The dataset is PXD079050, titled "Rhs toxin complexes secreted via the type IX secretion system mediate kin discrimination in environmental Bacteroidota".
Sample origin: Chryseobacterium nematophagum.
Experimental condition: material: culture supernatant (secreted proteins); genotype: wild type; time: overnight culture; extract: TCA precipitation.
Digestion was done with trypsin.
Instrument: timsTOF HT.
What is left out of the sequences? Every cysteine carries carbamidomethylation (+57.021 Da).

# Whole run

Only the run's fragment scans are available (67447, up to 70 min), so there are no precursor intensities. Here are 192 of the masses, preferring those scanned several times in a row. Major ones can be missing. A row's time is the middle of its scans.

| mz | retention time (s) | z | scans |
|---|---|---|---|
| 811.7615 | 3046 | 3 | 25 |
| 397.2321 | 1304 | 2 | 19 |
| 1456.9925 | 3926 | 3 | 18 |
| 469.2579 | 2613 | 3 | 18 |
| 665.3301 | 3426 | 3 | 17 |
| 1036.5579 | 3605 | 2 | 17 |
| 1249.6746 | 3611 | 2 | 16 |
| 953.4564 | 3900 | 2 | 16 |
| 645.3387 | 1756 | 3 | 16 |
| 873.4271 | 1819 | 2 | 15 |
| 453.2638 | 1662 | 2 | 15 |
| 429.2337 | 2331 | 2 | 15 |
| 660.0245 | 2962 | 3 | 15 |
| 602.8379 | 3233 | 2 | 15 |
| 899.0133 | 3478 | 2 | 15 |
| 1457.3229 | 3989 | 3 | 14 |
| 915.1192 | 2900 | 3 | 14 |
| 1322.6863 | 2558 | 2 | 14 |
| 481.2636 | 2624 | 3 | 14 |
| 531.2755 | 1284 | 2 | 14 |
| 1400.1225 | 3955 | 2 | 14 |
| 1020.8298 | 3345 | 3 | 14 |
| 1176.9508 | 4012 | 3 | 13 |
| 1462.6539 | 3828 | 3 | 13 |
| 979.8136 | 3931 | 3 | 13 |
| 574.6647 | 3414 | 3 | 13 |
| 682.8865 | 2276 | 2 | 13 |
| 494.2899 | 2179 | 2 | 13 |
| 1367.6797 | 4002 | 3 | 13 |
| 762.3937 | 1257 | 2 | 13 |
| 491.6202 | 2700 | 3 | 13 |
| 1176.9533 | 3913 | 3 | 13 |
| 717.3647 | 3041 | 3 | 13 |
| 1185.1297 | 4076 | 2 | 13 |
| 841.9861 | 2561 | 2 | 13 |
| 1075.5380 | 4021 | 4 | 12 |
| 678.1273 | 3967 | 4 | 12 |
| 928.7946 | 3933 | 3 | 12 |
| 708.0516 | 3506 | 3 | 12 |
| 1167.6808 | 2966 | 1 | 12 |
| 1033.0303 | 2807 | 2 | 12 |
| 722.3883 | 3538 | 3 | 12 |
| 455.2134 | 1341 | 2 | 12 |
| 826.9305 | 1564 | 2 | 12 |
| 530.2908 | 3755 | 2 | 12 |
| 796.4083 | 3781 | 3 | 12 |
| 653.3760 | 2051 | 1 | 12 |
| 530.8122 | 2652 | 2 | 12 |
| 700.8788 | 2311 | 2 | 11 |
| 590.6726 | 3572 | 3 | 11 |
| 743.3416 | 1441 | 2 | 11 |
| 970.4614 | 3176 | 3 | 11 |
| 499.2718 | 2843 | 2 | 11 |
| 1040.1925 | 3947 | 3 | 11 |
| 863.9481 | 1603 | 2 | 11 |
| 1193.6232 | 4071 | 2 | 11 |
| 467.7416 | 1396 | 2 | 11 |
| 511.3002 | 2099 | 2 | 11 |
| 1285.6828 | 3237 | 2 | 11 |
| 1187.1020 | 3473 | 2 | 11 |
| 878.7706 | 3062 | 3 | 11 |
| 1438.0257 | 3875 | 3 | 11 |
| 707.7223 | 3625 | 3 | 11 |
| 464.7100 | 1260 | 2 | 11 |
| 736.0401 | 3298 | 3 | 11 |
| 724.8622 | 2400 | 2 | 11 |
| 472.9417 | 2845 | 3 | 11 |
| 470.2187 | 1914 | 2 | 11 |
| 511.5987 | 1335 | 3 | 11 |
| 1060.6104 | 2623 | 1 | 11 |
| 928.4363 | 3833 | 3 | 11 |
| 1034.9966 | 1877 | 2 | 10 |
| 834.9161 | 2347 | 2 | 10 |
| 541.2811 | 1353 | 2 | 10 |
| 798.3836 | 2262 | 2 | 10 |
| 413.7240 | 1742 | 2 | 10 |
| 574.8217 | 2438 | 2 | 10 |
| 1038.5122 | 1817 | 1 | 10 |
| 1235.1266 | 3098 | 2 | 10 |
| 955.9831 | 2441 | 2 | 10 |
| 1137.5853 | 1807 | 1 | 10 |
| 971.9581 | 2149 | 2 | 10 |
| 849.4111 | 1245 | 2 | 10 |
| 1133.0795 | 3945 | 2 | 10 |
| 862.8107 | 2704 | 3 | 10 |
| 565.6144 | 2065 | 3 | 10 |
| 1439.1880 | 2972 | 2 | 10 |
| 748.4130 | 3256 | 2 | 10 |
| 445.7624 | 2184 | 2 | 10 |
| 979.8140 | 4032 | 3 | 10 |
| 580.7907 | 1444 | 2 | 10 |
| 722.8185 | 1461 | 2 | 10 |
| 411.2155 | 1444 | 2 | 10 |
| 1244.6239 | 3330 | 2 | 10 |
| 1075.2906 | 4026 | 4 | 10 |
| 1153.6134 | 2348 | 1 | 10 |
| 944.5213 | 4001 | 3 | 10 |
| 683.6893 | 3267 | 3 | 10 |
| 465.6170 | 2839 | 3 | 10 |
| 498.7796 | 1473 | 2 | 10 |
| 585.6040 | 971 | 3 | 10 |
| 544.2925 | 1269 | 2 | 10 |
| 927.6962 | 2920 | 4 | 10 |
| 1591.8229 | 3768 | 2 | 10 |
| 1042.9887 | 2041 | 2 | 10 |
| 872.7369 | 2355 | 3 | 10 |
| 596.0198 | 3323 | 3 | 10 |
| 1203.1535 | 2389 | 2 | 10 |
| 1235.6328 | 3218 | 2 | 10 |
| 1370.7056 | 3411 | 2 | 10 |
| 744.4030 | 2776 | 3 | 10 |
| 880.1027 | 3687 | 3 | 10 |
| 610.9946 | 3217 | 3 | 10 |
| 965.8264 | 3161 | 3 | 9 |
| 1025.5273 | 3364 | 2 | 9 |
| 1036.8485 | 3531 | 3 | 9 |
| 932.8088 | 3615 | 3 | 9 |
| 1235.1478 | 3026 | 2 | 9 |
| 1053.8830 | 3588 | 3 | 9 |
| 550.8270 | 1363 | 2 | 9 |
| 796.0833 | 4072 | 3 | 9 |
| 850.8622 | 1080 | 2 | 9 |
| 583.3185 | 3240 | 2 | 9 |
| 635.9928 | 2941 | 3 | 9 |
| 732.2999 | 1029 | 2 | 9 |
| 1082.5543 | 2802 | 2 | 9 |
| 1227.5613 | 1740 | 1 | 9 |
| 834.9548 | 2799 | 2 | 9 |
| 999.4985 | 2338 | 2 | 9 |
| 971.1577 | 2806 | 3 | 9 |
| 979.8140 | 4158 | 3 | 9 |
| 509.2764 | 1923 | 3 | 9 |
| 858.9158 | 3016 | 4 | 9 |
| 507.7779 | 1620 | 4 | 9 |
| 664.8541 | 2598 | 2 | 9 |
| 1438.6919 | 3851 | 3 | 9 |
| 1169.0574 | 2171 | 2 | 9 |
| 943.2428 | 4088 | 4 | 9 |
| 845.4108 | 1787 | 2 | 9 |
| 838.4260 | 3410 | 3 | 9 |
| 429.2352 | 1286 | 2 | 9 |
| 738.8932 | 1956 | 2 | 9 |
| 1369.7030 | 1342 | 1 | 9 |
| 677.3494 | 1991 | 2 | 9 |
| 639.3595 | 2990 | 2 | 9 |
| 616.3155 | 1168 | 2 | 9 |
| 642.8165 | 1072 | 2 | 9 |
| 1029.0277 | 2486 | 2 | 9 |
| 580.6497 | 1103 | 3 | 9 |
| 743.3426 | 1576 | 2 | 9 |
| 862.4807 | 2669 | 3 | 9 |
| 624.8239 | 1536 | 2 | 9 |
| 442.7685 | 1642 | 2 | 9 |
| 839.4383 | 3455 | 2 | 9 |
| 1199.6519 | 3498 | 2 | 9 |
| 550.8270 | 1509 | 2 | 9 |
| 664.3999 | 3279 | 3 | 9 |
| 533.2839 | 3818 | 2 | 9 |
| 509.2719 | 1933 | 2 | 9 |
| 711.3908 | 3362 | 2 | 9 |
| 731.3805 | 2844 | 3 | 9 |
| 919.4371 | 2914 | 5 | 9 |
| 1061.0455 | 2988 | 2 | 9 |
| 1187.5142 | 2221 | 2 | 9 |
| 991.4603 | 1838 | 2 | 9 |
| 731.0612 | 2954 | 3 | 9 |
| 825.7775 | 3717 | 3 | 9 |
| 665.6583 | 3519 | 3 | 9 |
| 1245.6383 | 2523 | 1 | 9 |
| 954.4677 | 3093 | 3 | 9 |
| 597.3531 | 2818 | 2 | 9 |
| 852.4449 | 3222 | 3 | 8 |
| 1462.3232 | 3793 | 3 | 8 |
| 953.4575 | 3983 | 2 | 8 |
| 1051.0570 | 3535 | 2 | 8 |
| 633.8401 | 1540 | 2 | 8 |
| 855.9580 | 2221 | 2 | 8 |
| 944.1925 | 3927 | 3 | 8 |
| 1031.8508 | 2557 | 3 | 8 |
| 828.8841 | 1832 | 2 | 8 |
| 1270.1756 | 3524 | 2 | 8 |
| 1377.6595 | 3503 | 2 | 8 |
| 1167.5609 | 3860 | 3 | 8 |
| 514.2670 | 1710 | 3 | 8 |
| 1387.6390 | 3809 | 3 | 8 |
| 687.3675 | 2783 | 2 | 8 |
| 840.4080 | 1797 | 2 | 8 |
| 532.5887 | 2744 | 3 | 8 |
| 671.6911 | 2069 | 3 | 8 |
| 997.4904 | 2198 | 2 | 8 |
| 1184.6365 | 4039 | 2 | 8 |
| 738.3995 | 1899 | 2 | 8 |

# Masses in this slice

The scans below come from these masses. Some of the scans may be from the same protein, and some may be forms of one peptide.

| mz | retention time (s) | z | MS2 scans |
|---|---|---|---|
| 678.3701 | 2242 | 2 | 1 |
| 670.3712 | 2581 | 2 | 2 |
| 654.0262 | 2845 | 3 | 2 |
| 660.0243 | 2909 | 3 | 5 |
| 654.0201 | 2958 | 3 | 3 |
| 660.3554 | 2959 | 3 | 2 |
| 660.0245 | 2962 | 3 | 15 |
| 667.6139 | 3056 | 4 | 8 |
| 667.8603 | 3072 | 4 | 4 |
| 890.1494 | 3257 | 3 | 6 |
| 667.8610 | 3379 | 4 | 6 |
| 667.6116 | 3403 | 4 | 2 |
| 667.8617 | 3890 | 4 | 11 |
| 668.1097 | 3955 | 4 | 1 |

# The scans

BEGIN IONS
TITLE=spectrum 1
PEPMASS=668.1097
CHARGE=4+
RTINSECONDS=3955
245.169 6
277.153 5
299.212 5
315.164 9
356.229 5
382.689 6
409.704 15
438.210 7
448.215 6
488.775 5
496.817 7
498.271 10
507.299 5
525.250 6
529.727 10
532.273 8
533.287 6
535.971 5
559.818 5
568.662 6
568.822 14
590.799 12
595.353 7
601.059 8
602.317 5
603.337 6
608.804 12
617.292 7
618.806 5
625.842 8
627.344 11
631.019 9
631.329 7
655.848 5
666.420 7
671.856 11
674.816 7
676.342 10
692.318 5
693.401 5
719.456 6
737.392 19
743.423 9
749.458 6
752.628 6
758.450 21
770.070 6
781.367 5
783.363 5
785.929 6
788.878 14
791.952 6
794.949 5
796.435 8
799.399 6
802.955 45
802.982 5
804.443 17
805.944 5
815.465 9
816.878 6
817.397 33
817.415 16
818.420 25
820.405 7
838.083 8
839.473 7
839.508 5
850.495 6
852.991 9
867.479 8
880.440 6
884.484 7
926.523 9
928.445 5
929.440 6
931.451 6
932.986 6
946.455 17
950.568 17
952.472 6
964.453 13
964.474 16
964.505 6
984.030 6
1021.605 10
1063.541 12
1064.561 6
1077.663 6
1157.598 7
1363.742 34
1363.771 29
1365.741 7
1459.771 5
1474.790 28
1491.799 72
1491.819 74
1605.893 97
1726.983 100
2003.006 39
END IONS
Candidate: KAVNTSTDFVIQ[Deamidated]LDNAIKNSYVVK at M+1 (more likely than not) / KAVNTSTDFVIQLDN[Deamidated]AIKNSYVVK at M+1 (less likely)
Ion assignments (best match):
  299.21 b(3)
  356.23 internal IKN
  498.27 y(13)^3
  532.27 b(10)^2
  535.97 y(14)^3
  559.82 y(10)-17^2
  595.35 y(5)
  625.84 y(11)^2
  799.40 b(8)-18
  817.40 b(8)
  852.99 y(15)^2
  926.52 y(16)^2
  946.46 b(9)-18
  950.57 y(8)
  964.47 b(9)
  984.03 y(17)^2
  1021.61 y(9)
  1063.54 b(10)
  1363.77 y(12)
  1474.79 y(13)-18
  1605.89 y(14)

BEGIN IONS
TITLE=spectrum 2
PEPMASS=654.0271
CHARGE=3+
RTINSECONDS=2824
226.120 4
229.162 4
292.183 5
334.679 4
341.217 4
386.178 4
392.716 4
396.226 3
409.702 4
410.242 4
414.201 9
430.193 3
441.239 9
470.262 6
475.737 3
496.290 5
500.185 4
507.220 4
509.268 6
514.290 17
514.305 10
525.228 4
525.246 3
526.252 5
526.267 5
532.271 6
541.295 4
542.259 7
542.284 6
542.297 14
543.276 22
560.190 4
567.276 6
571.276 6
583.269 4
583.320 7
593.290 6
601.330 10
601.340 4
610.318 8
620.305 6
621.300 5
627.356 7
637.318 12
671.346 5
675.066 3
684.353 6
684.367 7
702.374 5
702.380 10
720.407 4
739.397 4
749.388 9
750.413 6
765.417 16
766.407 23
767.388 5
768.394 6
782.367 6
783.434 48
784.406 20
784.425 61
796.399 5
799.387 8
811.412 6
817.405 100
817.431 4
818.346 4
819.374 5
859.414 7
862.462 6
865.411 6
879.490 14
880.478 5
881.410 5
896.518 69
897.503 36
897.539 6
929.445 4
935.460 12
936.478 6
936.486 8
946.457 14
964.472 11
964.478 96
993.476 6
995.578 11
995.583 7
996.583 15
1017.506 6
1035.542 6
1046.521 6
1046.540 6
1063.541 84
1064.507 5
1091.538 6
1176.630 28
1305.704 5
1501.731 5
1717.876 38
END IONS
Candidate: KAVNTSTDFVIQLDN[Ammonia-loss]AIK (less likely)
Ion assignments:
  341.22 internal VIQ
  392.72 y(7)^2
  396.23 b(4)-17
  410.24 y(4)-18
  470.26 internal IQLD
  496.29 b(5)-18
  514.31 b(5)
  526.25 y(5)-17
  532.27 b(10)^2
  543.28 y(5)
  583.32 b(6)-18
  601.33 b(6)
  684.37 b(7)-18
  702.38 b(7)
  766.41 y(7)-18
  767.39 y(7)-17
  784.43 y(7)
  799.39 b(8)-18
  817.41 b(8)
  879.49 y(8)-18
  880.48 y(8)-17
  897.50 y(8)
  936.48 a(9)
  946.46 b(9)-18
  964.47 b(9)
  996.58 y(9)
  1035.54 a(10)
  1046.52 b(10)-17
  1063.54 b(10)
  1176.63 b(11)

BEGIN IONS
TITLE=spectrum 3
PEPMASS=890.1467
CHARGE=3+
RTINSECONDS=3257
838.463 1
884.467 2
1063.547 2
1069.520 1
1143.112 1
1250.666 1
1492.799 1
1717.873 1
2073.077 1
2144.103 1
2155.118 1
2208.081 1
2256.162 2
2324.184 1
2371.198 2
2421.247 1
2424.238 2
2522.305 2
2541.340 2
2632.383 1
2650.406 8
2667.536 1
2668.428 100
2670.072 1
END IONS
Candidate: KAVNTSTDFVIQLDNAIKN[Deamidated]SYVVK (more likely than not) / KAVNTSTDFVIQ[Deamidated]LDNAIKNSYVVK (less likely)
Too few site-determining ions to place the modification firmly.
Ion assignments (best match):
  838.46 y(7)
  884.47 parent-17^3
  1063.55 b(10)
  1492.80 y(13)
  1717.87 b(16)
  2144.10 b(20)-17
  2155.12 y(19)
  2256.16 y(20)
  2324.18 b(21)
  2522.31 b(23)
  2668.43 parent

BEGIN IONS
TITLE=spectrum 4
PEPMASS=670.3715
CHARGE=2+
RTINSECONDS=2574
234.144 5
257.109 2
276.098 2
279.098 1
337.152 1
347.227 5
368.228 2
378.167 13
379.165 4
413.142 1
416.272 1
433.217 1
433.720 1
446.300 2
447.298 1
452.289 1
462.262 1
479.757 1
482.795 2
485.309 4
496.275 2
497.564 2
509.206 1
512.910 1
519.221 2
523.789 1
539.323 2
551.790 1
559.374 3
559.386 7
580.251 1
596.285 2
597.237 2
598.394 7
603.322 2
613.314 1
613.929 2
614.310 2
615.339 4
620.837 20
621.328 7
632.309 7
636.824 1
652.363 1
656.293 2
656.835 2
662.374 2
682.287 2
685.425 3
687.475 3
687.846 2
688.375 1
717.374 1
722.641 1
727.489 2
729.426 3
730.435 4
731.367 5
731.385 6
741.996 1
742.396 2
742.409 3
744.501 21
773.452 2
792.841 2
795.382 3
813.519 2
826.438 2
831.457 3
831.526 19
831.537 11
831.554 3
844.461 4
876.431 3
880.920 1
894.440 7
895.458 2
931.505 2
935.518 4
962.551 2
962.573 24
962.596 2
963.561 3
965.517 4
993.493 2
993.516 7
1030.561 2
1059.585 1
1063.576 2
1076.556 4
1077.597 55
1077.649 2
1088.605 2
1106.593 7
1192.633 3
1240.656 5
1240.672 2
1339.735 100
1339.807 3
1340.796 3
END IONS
Candidate: VYDMSGKLVISK (almost certain)
Ion assignments:
  234.14 y(2)
  279.10 internal YD
  347.23 y(3)
  378.17 b(3)
  416.27 y(8)^2
  446.30 y(4)
  509.21 b(4)
  559.39 y(5)
  620.84 y(11)^2
  687.48 y(6)
  744.50 y(7)
  813.52 y(8)-18
  831.53 y(8)
  876.43 b(8)-18
  894.44 b(8)
  962.57 y(9)
  965.52 a(9)
  993.52 b(9)
  1059.59 y(10)-18
  1077.60 y(10)
  1106.59 b(10)
  1240.66 y(11)
  1339.74 parent

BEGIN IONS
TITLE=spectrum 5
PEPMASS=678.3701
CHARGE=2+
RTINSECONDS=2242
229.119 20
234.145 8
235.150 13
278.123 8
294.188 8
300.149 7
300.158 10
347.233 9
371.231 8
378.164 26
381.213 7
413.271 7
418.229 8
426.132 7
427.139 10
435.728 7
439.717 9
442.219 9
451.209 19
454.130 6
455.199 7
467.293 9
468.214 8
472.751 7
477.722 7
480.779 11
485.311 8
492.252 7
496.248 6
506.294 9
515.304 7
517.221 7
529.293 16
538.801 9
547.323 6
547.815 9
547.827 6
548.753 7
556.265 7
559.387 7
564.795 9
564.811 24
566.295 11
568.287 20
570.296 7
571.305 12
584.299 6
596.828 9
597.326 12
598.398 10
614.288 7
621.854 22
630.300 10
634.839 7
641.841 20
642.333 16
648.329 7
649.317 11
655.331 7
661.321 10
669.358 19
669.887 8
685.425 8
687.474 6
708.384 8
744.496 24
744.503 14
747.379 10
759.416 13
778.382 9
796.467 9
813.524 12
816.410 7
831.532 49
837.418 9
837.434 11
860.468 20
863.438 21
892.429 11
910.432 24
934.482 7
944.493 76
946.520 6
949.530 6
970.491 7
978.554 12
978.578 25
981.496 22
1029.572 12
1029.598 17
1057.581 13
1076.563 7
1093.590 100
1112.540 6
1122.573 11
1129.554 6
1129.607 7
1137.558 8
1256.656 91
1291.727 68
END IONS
Relative to scan 4, this peptide measures about 16.00 Da heavier. The peaks in common include that scan's b(3), y(2), y(3), y(5), y(6), y(7) and y(8). Shifted by that mass: scan 4's b(8) to 910.43, b(10) to 1122.57, y(9) to 978.55, y(10) to 1093.59, y(11) to 1256.66.
Candidate: VYDM[Oxidation]SGKLVISK (almost certain)
Ion assignments:
  234.15 y(2)
  347.23 y(3)
  378.16 b(3)
  426.13 internal YDM[Oxidation]
  480.78 y(9)-18^2
  496.25 b(9)-18^2
  559.39 y(5)
  669.36 parent-18^2
  687.47 y(6)
  744.50 y(7)
  813.52 y(8)-18
  831.53 y(8)
  892.43 b(8)-18
  910.43 b(8)
  978.55 y(9)
  1029.60 y(10)-64
  1076.56 y(10)-17
  1093.59 y(10)
  1122.57 b(10)
  1256.66 y(11)

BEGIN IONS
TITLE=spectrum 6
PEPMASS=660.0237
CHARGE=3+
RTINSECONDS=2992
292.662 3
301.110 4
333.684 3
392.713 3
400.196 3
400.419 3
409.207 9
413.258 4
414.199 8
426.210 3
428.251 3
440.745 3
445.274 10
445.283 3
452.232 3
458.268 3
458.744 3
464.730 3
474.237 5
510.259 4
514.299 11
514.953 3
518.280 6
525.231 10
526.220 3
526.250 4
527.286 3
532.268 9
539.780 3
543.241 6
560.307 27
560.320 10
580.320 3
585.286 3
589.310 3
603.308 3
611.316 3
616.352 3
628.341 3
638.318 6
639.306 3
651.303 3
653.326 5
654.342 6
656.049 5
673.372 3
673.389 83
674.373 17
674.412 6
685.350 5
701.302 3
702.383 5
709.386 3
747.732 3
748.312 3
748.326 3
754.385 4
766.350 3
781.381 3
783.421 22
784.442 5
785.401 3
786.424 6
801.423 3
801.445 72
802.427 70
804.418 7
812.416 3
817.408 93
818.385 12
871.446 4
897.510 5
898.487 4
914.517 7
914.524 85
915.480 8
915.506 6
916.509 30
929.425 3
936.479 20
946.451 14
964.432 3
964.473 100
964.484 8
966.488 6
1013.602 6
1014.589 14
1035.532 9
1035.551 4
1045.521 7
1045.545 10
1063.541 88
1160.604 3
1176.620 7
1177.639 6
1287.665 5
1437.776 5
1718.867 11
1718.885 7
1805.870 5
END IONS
Candidate: KAVNTSTDFVIQ[Deamidated]LDNAIK (more likely than not) / KAVNTSTDFVIQLDNAIK at M+1 (less likely)
The extra dalton could be deamidation or an isotope peak.
Ion assignments (best match):
  392.71 y(7)-18^2
  400.20 b(8)-18^2
  409.21 b(8)^2
  413.26 b(4)
  414.20 internal LDNA
  428.25 y(4)-17
  445.27 y(4)
  458.27 y(8)^2
  514.30 b(5)
  532.27 b(10)^2
  560.31 y(5)
  653.33 b(12)^2
  654.34 parent-17^3
  673.39 y(6)
  685.35 b(7)-17
  702.38 b(7)
  783.42 y(14)^2
  785.40 y(7)-17
  802.43 y(7)
  817.41 b(8)
  897.51 y(8)-18
  898.49 y(8)-17
  915.51 y(8)
  936.48 a(9)
  946.45 b(9)-18
  964.47 b(9)
  1014.59 y(9)
  1035.55 a(10)
  1045.52 b(10)-18
  1063.54 b(10)
  1176.62 b(11)
  1287.67 b(12)-18
  1718.87 b(16)

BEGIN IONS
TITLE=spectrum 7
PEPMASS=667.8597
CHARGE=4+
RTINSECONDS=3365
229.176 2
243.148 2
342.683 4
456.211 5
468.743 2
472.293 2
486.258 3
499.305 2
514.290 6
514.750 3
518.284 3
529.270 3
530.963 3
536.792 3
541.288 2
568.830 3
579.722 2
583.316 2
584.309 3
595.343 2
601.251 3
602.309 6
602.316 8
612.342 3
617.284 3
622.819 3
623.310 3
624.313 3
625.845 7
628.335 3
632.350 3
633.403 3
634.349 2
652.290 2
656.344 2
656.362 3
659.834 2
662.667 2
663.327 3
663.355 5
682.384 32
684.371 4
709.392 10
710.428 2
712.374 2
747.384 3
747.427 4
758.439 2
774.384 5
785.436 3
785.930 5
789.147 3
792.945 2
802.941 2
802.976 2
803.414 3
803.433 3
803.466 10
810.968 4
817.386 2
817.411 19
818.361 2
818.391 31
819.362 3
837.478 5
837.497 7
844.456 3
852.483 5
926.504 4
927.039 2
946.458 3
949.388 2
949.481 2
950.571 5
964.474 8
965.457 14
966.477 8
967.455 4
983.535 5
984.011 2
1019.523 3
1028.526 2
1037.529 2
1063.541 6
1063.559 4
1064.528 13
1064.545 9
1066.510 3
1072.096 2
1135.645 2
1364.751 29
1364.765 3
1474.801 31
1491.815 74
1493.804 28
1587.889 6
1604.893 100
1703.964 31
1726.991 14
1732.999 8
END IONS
Candidate: KAVNTSTDFVIQLDNAIKNSYVVK at M+1 (about even) / KAVN[Deamidated]TSTDFVIQLDNAIKNSYVVK (less likely) / KAVNTSTDFVIQ[Deamidated]LDNAIKNSYVVK (less likely)
Ion assignments (best match):
  342.68 b(7)-18^2
  514.29 b(5)
  583.32 b(6)-18
  584.31 b(6)-17
  595.34 y(5)
  625.85 y(11)^2
  663.36 parent-17^4
  682.38 y(12)^2
  684.37 b(7)-18
  709.39 y(6)
  802.94 y(14)^2
  817.41 b(8)
  837.48 y(7)
  852.48 y(15)^2
  946.46 b(9)-18
  950.57 y(8)
  964.47 b(9)
  983.54 y(17)^2
  1028.53 b(19)-17^2
  1063.54 b(10)
  1064.55 b(10)+i
  1135.65 y(10)
  1474.80 y(13)-17
  1491.82 y(13)
  1587.89 y(14)-17
  1604.89 y(14)
  1703.96 y(15)

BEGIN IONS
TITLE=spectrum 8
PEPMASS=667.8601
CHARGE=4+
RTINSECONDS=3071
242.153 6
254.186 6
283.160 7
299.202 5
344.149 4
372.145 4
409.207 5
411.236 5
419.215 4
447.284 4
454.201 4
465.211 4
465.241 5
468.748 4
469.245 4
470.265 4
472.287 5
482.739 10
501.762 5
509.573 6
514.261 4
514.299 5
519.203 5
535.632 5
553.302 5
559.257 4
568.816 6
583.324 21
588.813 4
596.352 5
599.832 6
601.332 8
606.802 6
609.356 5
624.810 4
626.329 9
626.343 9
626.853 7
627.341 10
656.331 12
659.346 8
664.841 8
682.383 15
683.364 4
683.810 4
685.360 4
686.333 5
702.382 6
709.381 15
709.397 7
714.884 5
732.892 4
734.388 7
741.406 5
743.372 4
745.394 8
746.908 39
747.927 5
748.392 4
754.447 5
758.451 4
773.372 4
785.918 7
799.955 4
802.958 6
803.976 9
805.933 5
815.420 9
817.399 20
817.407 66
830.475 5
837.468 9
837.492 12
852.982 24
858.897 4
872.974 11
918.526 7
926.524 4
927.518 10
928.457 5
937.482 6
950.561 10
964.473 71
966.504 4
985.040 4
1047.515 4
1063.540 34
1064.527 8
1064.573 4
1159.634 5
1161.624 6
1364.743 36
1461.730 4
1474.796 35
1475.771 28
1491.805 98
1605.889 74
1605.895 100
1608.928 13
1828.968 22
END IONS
Candidate: KAVNTSTDFVIQLDN[Deamidated]AIKNSYVVK (highly likely)
Ion assignments:
  299.20 b(3)
  344.15 internal LDN[Deamidated]
  409.21 b(8)^2
  482.74 b(9)^2
  514.30 b(5)
  568.82 y(10)^2
  583.32 b(6)-18
  588.81 b(11)^2
  601.33 b(6)
  626.33 y(11)^2
  685.36 b(7)-17
  702.38 b(7)
  709.38 y(6)
  746.91 y(13)^2
  815.42 b(15)-18^2
  817.41 b(8)
  837.49 y(7)
  852.98 y(15)^2
  926.52 y(16)^2
  950.56 y(8)
  964.47 b(9)
  1063.54 b(10)
  1364.74 y(12)
  1474.80 y(13)-18
  1475.77 y(13)-17
  1605.89 y(14)

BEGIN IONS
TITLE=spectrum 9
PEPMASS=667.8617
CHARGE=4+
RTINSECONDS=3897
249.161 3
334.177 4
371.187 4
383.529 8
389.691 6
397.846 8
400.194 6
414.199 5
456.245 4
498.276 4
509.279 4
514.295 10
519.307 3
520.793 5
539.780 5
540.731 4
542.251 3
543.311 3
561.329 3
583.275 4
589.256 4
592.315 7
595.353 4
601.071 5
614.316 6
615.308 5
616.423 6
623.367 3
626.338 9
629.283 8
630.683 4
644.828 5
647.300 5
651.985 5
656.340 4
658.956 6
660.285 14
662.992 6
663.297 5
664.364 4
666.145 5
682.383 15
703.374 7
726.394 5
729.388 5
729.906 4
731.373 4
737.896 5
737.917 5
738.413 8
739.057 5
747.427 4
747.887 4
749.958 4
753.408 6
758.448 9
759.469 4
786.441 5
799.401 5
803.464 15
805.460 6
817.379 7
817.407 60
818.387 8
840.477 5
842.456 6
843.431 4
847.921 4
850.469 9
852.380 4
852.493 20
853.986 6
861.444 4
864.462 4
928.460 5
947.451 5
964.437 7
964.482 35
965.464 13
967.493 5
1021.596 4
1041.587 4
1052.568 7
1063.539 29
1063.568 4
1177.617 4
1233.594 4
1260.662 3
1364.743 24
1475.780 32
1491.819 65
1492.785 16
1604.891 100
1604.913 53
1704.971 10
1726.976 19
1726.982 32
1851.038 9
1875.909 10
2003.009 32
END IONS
Candidate: no confident match

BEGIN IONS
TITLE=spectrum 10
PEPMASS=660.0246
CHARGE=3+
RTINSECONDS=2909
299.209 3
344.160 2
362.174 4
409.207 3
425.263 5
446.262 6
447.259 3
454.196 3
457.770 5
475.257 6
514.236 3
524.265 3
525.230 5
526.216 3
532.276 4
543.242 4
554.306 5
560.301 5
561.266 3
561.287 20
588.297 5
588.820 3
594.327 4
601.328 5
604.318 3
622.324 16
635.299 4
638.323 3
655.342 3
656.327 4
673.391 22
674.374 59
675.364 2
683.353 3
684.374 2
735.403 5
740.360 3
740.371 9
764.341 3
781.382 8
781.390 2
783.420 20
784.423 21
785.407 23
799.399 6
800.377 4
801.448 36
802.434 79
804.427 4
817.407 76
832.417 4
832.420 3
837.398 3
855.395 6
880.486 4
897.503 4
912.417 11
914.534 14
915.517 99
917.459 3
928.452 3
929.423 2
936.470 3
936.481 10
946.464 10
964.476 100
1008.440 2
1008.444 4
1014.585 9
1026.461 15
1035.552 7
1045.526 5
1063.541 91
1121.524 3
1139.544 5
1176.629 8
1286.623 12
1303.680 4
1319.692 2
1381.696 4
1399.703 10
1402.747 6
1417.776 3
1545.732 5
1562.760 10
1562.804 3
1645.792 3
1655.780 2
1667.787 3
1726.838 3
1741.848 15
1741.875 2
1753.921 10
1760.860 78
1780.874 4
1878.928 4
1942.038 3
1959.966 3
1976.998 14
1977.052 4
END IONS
Compared with scan 8, this peptide measures about 690.36 Da lighter. The peaks in common include that scan's b(3), b(6), b(8), b(8)^2, b(9), b(10) and b(11)^2. Shifted by that mass: that scan's y(12) to 674.37 (y(6) here), y(14) to 915.52 (y(8) here).
Candidate: KAVNTSTDFVIQLDN[Deamidated]AIK (highly likely)
Ion assignments:
  299.21 b(3)
  362.17 internal DFV
  409.21 b(8)^2
  446.26 y(4)
  475.26 internal DFVI
  532.28 b(10)^2
  561.29 y(5)
  588.82 b(11)^2
  601.33 b(6)
  674.37 y(6)
  684.37 b(7)-18
  784.42 y(7)-18
  785.41 y(7)-17
  799.40 b(8)-18
  800.38 b(8)-17
  802.43 y(7)
  817.41 b(8)
  897.50 y(8)-18
  915.52 y(8)
  936.48 a(9)
  946.46 b(9)-18
  964.48 b(9)
  1014.59 y(9)
  1035.55 a(10)
  1045.53 b(10)-18
  1063.54 b(10)
  1176.63 b(11)
  1417.78 b(13)

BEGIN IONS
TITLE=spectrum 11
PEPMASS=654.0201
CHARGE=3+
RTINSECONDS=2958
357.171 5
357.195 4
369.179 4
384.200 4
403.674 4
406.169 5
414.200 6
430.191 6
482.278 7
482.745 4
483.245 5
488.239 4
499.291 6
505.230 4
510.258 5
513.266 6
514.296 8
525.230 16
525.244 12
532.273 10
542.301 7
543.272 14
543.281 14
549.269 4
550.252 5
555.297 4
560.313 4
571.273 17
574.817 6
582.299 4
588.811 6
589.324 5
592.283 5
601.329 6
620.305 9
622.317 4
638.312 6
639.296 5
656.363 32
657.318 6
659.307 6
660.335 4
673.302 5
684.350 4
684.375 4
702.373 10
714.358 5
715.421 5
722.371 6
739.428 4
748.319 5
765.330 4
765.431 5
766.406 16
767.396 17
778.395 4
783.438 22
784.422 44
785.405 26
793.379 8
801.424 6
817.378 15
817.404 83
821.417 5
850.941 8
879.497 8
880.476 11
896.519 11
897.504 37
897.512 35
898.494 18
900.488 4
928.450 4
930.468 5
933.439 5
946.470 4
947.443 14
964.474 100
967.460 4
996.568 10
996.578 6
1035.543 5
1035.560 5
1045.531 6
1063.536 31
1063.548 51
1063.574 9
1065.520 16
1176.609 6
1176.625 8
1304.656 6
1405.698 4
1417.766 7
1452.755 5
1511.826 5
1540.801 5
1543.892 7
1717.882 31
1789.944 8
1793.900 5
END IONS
Compared with scan 10, this peptide measures about 18.01 Da lighter. Recurring here: scan 10's b(6), b(8), b(9), b(10), b(10)^2, b(11), b(11)^2 and b(13). Shifted by that mass: scan 10's y(5) to 543.28, y(6) to 656.36, y(7) to 784.42, y(8) to 897.50, y(9) to 996.57.
Candidate: KAVNTSTDFVIQLDN[Ammonia-loss]AIK (more likely than not)
Ion assignments:
  384.20 y(7)-17^2
  482.75 b(9)^2
  514.30 b(5)
  532.27 b(10)^2
  543.28 y(5)
  588.81 b(11)^2
  601.33 b(6)
  656.36 y(6)
  684.38 b(7)-18
  702.37 b(7)
  766.41 y(7)-18
  767.40 y(7)-17
  784.42 y(7)
  817.40 b(8)
  850.94 b(16)^2
  879.50 y(8)-18
  880.48 y(8)-17
  897.50 y(8)
  946.47 b(9)-18
  947.44 b(9)-17
  964.47 b(9)
  996.57 y(9)
  1035.54 a(10)
  1045.53 b(10)-18
  1063.54 b(10)
  1176.63 b(11)
  1417.77 b(13)

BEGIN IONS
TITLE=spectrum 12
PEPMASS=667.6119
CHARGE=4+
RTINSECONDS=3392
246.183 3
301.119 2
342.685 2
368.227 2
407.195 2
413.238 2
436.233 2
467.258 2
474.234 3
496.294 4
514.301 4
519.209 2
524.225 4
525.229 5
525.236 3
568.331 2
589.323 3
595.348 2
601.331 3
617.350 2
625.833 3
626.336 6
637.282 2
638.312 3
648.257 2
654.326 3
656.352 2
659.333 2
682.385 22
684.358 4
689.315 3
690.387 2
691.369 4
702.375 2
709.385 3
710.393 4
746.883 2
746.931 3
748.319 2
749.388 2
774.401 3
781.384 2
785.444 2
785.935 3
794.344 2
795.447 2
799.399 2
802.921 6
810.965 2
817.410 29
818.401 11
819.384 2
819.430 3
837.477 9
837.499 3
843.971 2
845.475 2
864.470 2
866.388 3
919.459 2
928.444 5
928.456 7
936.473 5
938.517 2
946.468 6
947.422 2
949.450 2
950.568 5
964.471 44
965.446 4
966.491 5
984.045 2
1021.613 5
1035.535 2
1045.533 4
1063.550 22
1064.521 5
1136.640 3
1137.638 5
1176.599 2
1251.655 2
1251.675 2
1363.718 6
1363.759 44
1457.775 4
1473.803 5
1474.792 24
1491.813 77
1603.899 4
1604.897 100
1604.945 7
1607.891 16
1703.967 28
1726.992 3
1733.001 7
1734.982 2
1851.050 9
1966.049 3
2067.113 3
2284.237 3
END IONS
Against scan 8, the neutral mass is about 0.99 Da lighter. The peaks in common include scan 8's b(6), b(7), b(8), b(9), b(10), y(6), y(7) and y(8). Shifted by that mass, divided by the ion's charge: that scan's y(10)^2 to 568.33, y(11)^2 to 625.83, y(12) to 1363.76, y(14) to 1604.90.
Candidate: KAVNTSTDFVIQLDNAIKNSYVVK (almost certain)
Ion assignments:
  246.18 y(2)
  342.69 b(7)-18^2
  474.23 b(9)-17^2
  496.29 b(5)-18
  514.30 b(5)
  568.33 y(10)^2
  595.35 y(5)
  601.33 b(6)
  625.83 y(11)^2
  682.39 y(12)^2
  684.36 b(7)-18
  691.37 y(6)-18
  702.38 b(7)
  709.39 y(6)
  799.40 b(8)-18
  817.41 b(8)
  837.48 y(7)
  843.97 y(15)-17^2
  936.47 a(9)
  946.47 b(9)-18
  950.57 y(8)
  964.47 b(9)
  1021.61 y(9)
  1045.53 b(10)-18
  1063.55 b(10)
  1176.60 y(21)-17^2
  1363.76 y(12)
  1473.80 y(13)-18
  1474.79 y(13)-17
  1491.81 y(13)
  1604.90 y(14)
  1703.97 y(15)
  1851.05 y(16)
  1966.05 y(17)
  2067.11 y(18)

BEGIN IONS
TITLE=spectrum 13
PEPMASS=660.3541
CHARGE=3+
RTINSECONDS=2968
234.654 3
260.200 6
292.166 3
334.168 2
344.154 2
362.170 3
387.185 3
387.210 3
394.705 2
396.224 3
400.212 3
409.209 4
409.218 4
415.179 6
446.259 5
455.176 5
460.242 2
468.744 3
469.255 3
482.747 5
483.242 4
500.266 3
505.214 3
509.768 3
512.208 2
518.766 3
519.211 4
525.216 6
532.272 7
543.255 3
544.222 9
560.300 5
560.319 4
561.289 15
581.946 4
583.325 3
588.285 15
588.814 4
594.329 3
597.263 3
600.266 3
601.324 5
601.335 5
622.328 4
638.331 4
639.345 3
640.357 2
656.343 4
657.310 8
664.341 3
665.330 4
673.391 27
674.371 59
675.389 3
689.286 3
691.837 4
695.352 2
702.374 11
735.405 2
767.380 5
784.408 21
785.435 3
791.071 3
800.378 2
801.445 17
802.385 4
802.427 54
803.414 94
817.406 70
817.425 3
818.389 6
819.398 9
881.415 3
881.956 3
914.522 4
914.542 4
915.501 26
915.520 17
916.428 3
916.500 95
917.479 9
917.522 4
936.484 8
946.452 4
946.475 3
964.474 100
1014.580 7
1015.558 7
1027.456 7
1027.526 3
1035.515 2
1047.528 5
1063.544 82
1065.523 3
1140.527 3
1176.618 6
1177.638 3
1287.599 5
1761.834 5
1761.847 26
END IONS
Candidate: KAVNTSTDFVIQLDN[Deamidated]AIK at M+1 (more likely than not) / KAVNTSTDFVIQ[Deamidated]LDN[Deamidated]AIK (less likely)
The extra dalton could be deamidation or an isotope peak.
Ion assignments (best match):
  260.20 y(2)
  292.17 b(6)-18^2
  362.17 internal DFV
  396.22 b(4)-17
  409.21 b(8)^2
  446.26 y(4)
  482.75 b(9)^2
  532.27 b(10)^2
  561.29 y(5)
  583.33 b(6)-18
  588.81 b(11)^2
  601.34 b(6)
  674.37 y(6)
  702.37 b(7)
  784.41 y(7)-18
  800.38 b(8)-17
  802.43 y(7)
  817.41 b(8)
  915.52 y(8)
  936.48 a(9)
  946.45 b(9)-18
  964.47 b(9)
  1014.58 y(9)
  1063.54 b(10)
  1176.62 b(11)

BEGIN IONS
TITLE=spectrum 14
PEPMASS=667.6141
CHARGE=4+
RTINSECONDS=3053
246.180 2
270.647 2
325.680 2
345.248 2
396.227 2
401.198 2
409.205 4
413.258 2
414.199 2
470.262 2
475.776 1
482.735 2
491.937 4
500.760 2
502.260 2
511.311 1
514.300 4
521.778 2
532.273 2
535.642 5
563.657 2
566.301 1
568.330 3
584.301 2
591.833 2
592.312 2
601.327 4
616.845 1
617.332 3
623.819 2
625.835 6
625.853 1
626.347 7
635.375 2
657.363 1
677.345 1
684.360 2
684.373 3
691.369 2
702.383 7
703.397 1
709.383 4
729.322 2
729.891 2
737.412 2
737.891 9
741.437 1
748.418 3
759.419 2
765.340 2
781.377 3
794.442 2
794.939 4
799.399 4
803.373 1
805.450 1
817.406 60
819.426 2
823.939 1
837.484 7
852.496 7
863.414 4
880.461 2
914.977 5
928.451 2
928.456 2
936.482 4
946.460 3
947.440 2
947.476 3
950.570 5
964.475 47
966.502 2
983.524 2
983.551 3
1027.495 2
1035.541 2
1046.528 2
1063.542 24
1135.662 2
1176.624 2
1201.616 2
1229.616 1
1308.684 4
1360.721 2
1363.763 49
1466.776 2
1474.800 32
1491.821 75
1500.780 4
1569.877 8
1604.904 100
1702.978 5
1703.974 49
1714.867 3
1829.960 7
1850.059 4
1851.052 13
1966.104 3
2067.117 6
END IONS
Same precursor as scan 12, but 6 min earlier. The peaks in common include scan 12's y(10)^2, y(11)^2, y(12), y(13), y(14), y(15), y(16) and y(18).
Candidate: KAVNTSTDFVIQLDNAIKNSYVVK (almost certain)
Ion assignments:
  246.18 y(2)
  345.25 y(3)
  396.23 b(4)-17
  409.21 b(8)^2
  413.26 b(4)
  414.20 internal LDNA
  470.26 internal IQLD
  482.74 b(9)^2
  511.31 y(9)^2
  514.30 b(5)
  532.27 b(10)^2
  535.64 y(14)^3
  568.33 y(10)^2
  584.30 b(6)-17
  601.33 b(6)
  616.85 y(11)-18^2
  617.33 y(11)-17^2
  625.84 y(11)^2
  684.37 b(7)-18
  691.37 y(6)-18
  702.38 b(7)
  709.38 y(6)
  737.41 y(13)-18^2
  737.89 y(13)-17^2
  794.44 y(14)-17^2
  794.94 y(14)-17^2+i
  799.40 b(8)-18
  817.41 b(8)
  823.94 b(15)^2
  837.48 y(7)
  852.50 y(15)^2
  936.48 a(9)
  946.46 b(9)-18
  947.44 b(9)-17
  950.57 y(8)
  964.48 b(9)
  983.52 y(17)^2
  1046.53 b(10)-17
  1063.54 b(10)
  1135.66 y(10)
  1176.62 b(11)
  1363.76 y(12)
  1474.80 y(13)-17
  1491.82 y(13)
  1604.90 y(14)
  1703.97 y(15)
  1851.05 y(16)
  2067.12 y(18)

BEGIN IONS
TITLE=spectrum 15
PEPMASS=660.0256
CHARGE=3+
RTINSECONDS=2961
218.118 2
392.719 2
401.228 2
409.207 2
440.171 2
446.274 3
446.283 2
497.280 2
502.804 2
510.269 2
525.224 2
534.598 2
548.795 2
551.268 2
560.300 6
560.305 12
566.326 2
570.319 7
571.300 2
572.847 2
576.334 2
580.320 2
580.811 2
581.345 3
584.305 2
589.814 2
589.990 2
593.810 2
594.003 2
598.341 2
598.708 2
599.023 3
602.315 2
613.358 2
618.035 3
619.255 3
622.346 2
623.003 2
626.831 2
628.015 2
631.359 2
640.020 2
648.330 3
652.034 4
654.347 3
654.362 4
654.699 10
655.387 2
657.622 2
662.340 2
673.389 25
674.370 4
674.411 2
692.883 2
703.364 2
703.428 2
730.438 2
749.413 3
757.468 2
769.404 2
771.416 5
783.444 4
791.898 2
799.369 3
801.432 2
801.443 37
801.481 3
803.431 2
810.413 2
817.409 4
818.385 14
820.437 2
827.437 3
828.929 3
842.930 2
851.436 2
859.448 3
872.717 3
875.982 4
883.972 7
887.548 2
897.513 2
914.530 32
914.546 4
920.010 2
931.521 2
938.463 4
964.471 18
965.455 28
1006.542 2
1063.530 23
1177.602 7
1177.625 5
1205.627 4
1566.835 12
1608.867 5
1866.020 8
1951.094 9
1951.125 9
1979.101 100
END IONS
Candidate: KAVN[Deamidated]TSTDFVIQLDNAIK (more likely than not)
Ion assignments:
  392.72 y(7)-17^2
  401.23 y(7)^2
  560.31 y(5)
  584.31 b(6)-18
  602.32 b(6)
  654.35 parent-17^3
  655.39 y(6)-18
  673.39 y(6)
  703.36 b(7)
  783.44 y(7)-18
  801.44 y(7)
  818.39 b(8)
  897.51 y(8)-17
  914.53 y(8)
  965.46 b(9)
  1177.60 b(11)

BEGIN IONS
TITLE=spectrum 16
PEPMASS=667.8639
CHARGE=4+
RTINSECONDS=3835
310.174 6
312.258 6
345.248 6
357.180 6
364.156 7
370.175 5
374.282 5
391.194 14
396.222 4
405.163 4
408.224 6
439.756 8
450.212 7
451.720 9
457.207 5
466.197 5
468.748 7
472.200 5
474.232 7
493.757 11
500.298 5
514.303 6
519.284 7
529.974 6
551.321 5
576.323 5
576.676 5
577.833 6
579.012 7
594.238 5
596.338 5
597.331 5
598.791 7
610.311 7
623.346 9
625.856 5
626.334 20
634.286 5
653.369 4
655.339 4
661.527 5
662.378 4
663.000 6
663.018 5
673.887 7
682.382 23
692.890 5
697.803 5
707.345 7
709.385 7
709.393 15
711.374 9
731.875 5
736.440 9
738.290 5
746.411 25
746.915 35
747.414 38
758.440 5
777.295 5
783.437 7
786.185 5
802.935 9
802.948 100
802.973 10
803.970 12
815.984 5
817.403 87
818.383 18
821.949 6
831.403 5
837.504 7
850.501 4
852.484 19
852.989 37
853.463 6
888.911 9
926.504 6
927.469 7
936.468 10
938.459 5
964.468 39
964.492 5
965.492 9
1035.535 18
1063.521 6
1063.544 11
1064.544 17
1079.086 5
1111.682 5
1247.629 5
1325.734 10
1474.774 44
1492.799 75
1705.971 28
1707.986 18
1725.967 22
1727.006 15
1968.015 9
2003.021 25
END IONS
Candidate: KAVNTSTDFVIQLDNAIKNSYVVK at M+1 (more likely than not)
Ion assignments:
  345.25 y(3)
  396.22 b(4)-17
  405.16 internal TSTD
  474.23 b(9)-17^2
  514.30 b(5)
  682.38 y(12)^2
  709.39 y(6)
  746.41 y(13)^2
  746.92 y(13)^2+i
  747.41 y(13)^2+2i
  802.95 y(14)^2
  817.40 b(8)
  852.48 y(15)^2
  852.99 y(15)^2+i
  964.47 b(9)
  1063.54 b(10)
  1064.54 b(10)+i
  1474.77 y(13)-17

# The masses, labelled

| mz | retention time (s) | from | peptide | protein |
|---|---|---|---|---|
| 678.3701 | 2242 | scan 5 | VYDM[Oxidation]SGKLVISK | T9SS C-terminal target domain-containing protein (A0A3M7LCL1) |
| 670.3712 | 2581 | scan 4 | VYDMSGKLVISK | T9SS C-terminal target domain-containing protein (A0A3M7LCL1) |
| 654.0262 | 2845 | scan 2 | KAVNTSTDFVIQLDN[Ammonia-loss]AIK (only a guess) | T9SS C-terminal target domain-containing protein (A0A3M7LCL1), if the peptide is right |
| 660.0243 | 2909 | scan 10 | KAVNTSTDFVIQLDN[Deamidated]AIK | T9SS C-terminal target domain-containing protein (A0A3M7LCL1) |
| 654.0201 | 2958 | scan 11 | KAVNTSTDFVIQLDN[Ammonia-loss]AIK (uncertain) | T9SS C-terminal target domain-containing protein (A0A3M7LCL1), if the peptide is right |
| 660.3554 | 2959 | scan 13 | KAVNTSTDFVIQLDN[Deamidated]AIK at M+1 (uncertain) | T9SS C-terminal target domain-containing protein (A0A3M7LCL1) |
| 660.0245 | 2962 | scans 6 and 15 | KAVN[Deamidated]TSTDFVIQLDNAIK (uncertain) | T9SS C-terminal target domain-containing protein (A0A3M7LCL1), if the peptide is right |
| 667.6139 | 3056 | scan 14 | KAVNTSTDFVIQLDNAIKNSYVVK | T9SS C-terminal target domain-containing protein (A0A3M7LCL1) |
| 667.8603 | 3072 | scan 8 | KAVNTSTDFVIQLDN[Deamidated]AIKNSYVVK | T9SS C-terminal target domain-containing protein (A0A3M7LCL1) |
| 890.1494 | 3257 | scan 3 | KAVNTSTDFVIQLDNAIKN[Deamidated]SYVVK (uncertain) | T9SS C-terminal target domain-containing protein (A0A3M7LCL1), if the peptide is right |
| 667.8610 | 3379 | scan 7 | KAVNTSTDFVIQLDNAIKNSYVVK at M+1 (modification uncertain) | T9SS C-terminal target domain-containing protein (A0A3M7LCL1) |
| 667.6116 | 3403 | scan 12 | KAVNTSTDFVIQLDNAIKNSYVVK | T9SS C-terminal target domain-containing protein (A0A3M7LCL1) |
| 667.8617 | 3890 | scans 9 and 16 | KAVNTSTDFVIQLDNAIKNSYVVK at M+1 (uncertain) | T9SS C-terminal target domain-containing protein (A0A3M7LCL1), if the peptide is right |
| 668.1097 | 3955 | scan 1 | KAVNTSTDFVIQ[Deamidated]LDNAIKNSYVVK at M+1 (uncertain) | T9SS C-terminal target domain-containing protein (A0A3M7LCL1) |

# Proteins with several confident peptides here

- Scans 1, 4, 5, 6, 7, 8, 10, 12, 13 and 14: 3 peptides of T9SS C-terminal target domain-containing protein (D1632_04700, A0A3M7LCL1). These scans cover residues 603-638 of its 653 residues. Scans 2, 3, 11, 15 and 16 may belong here too.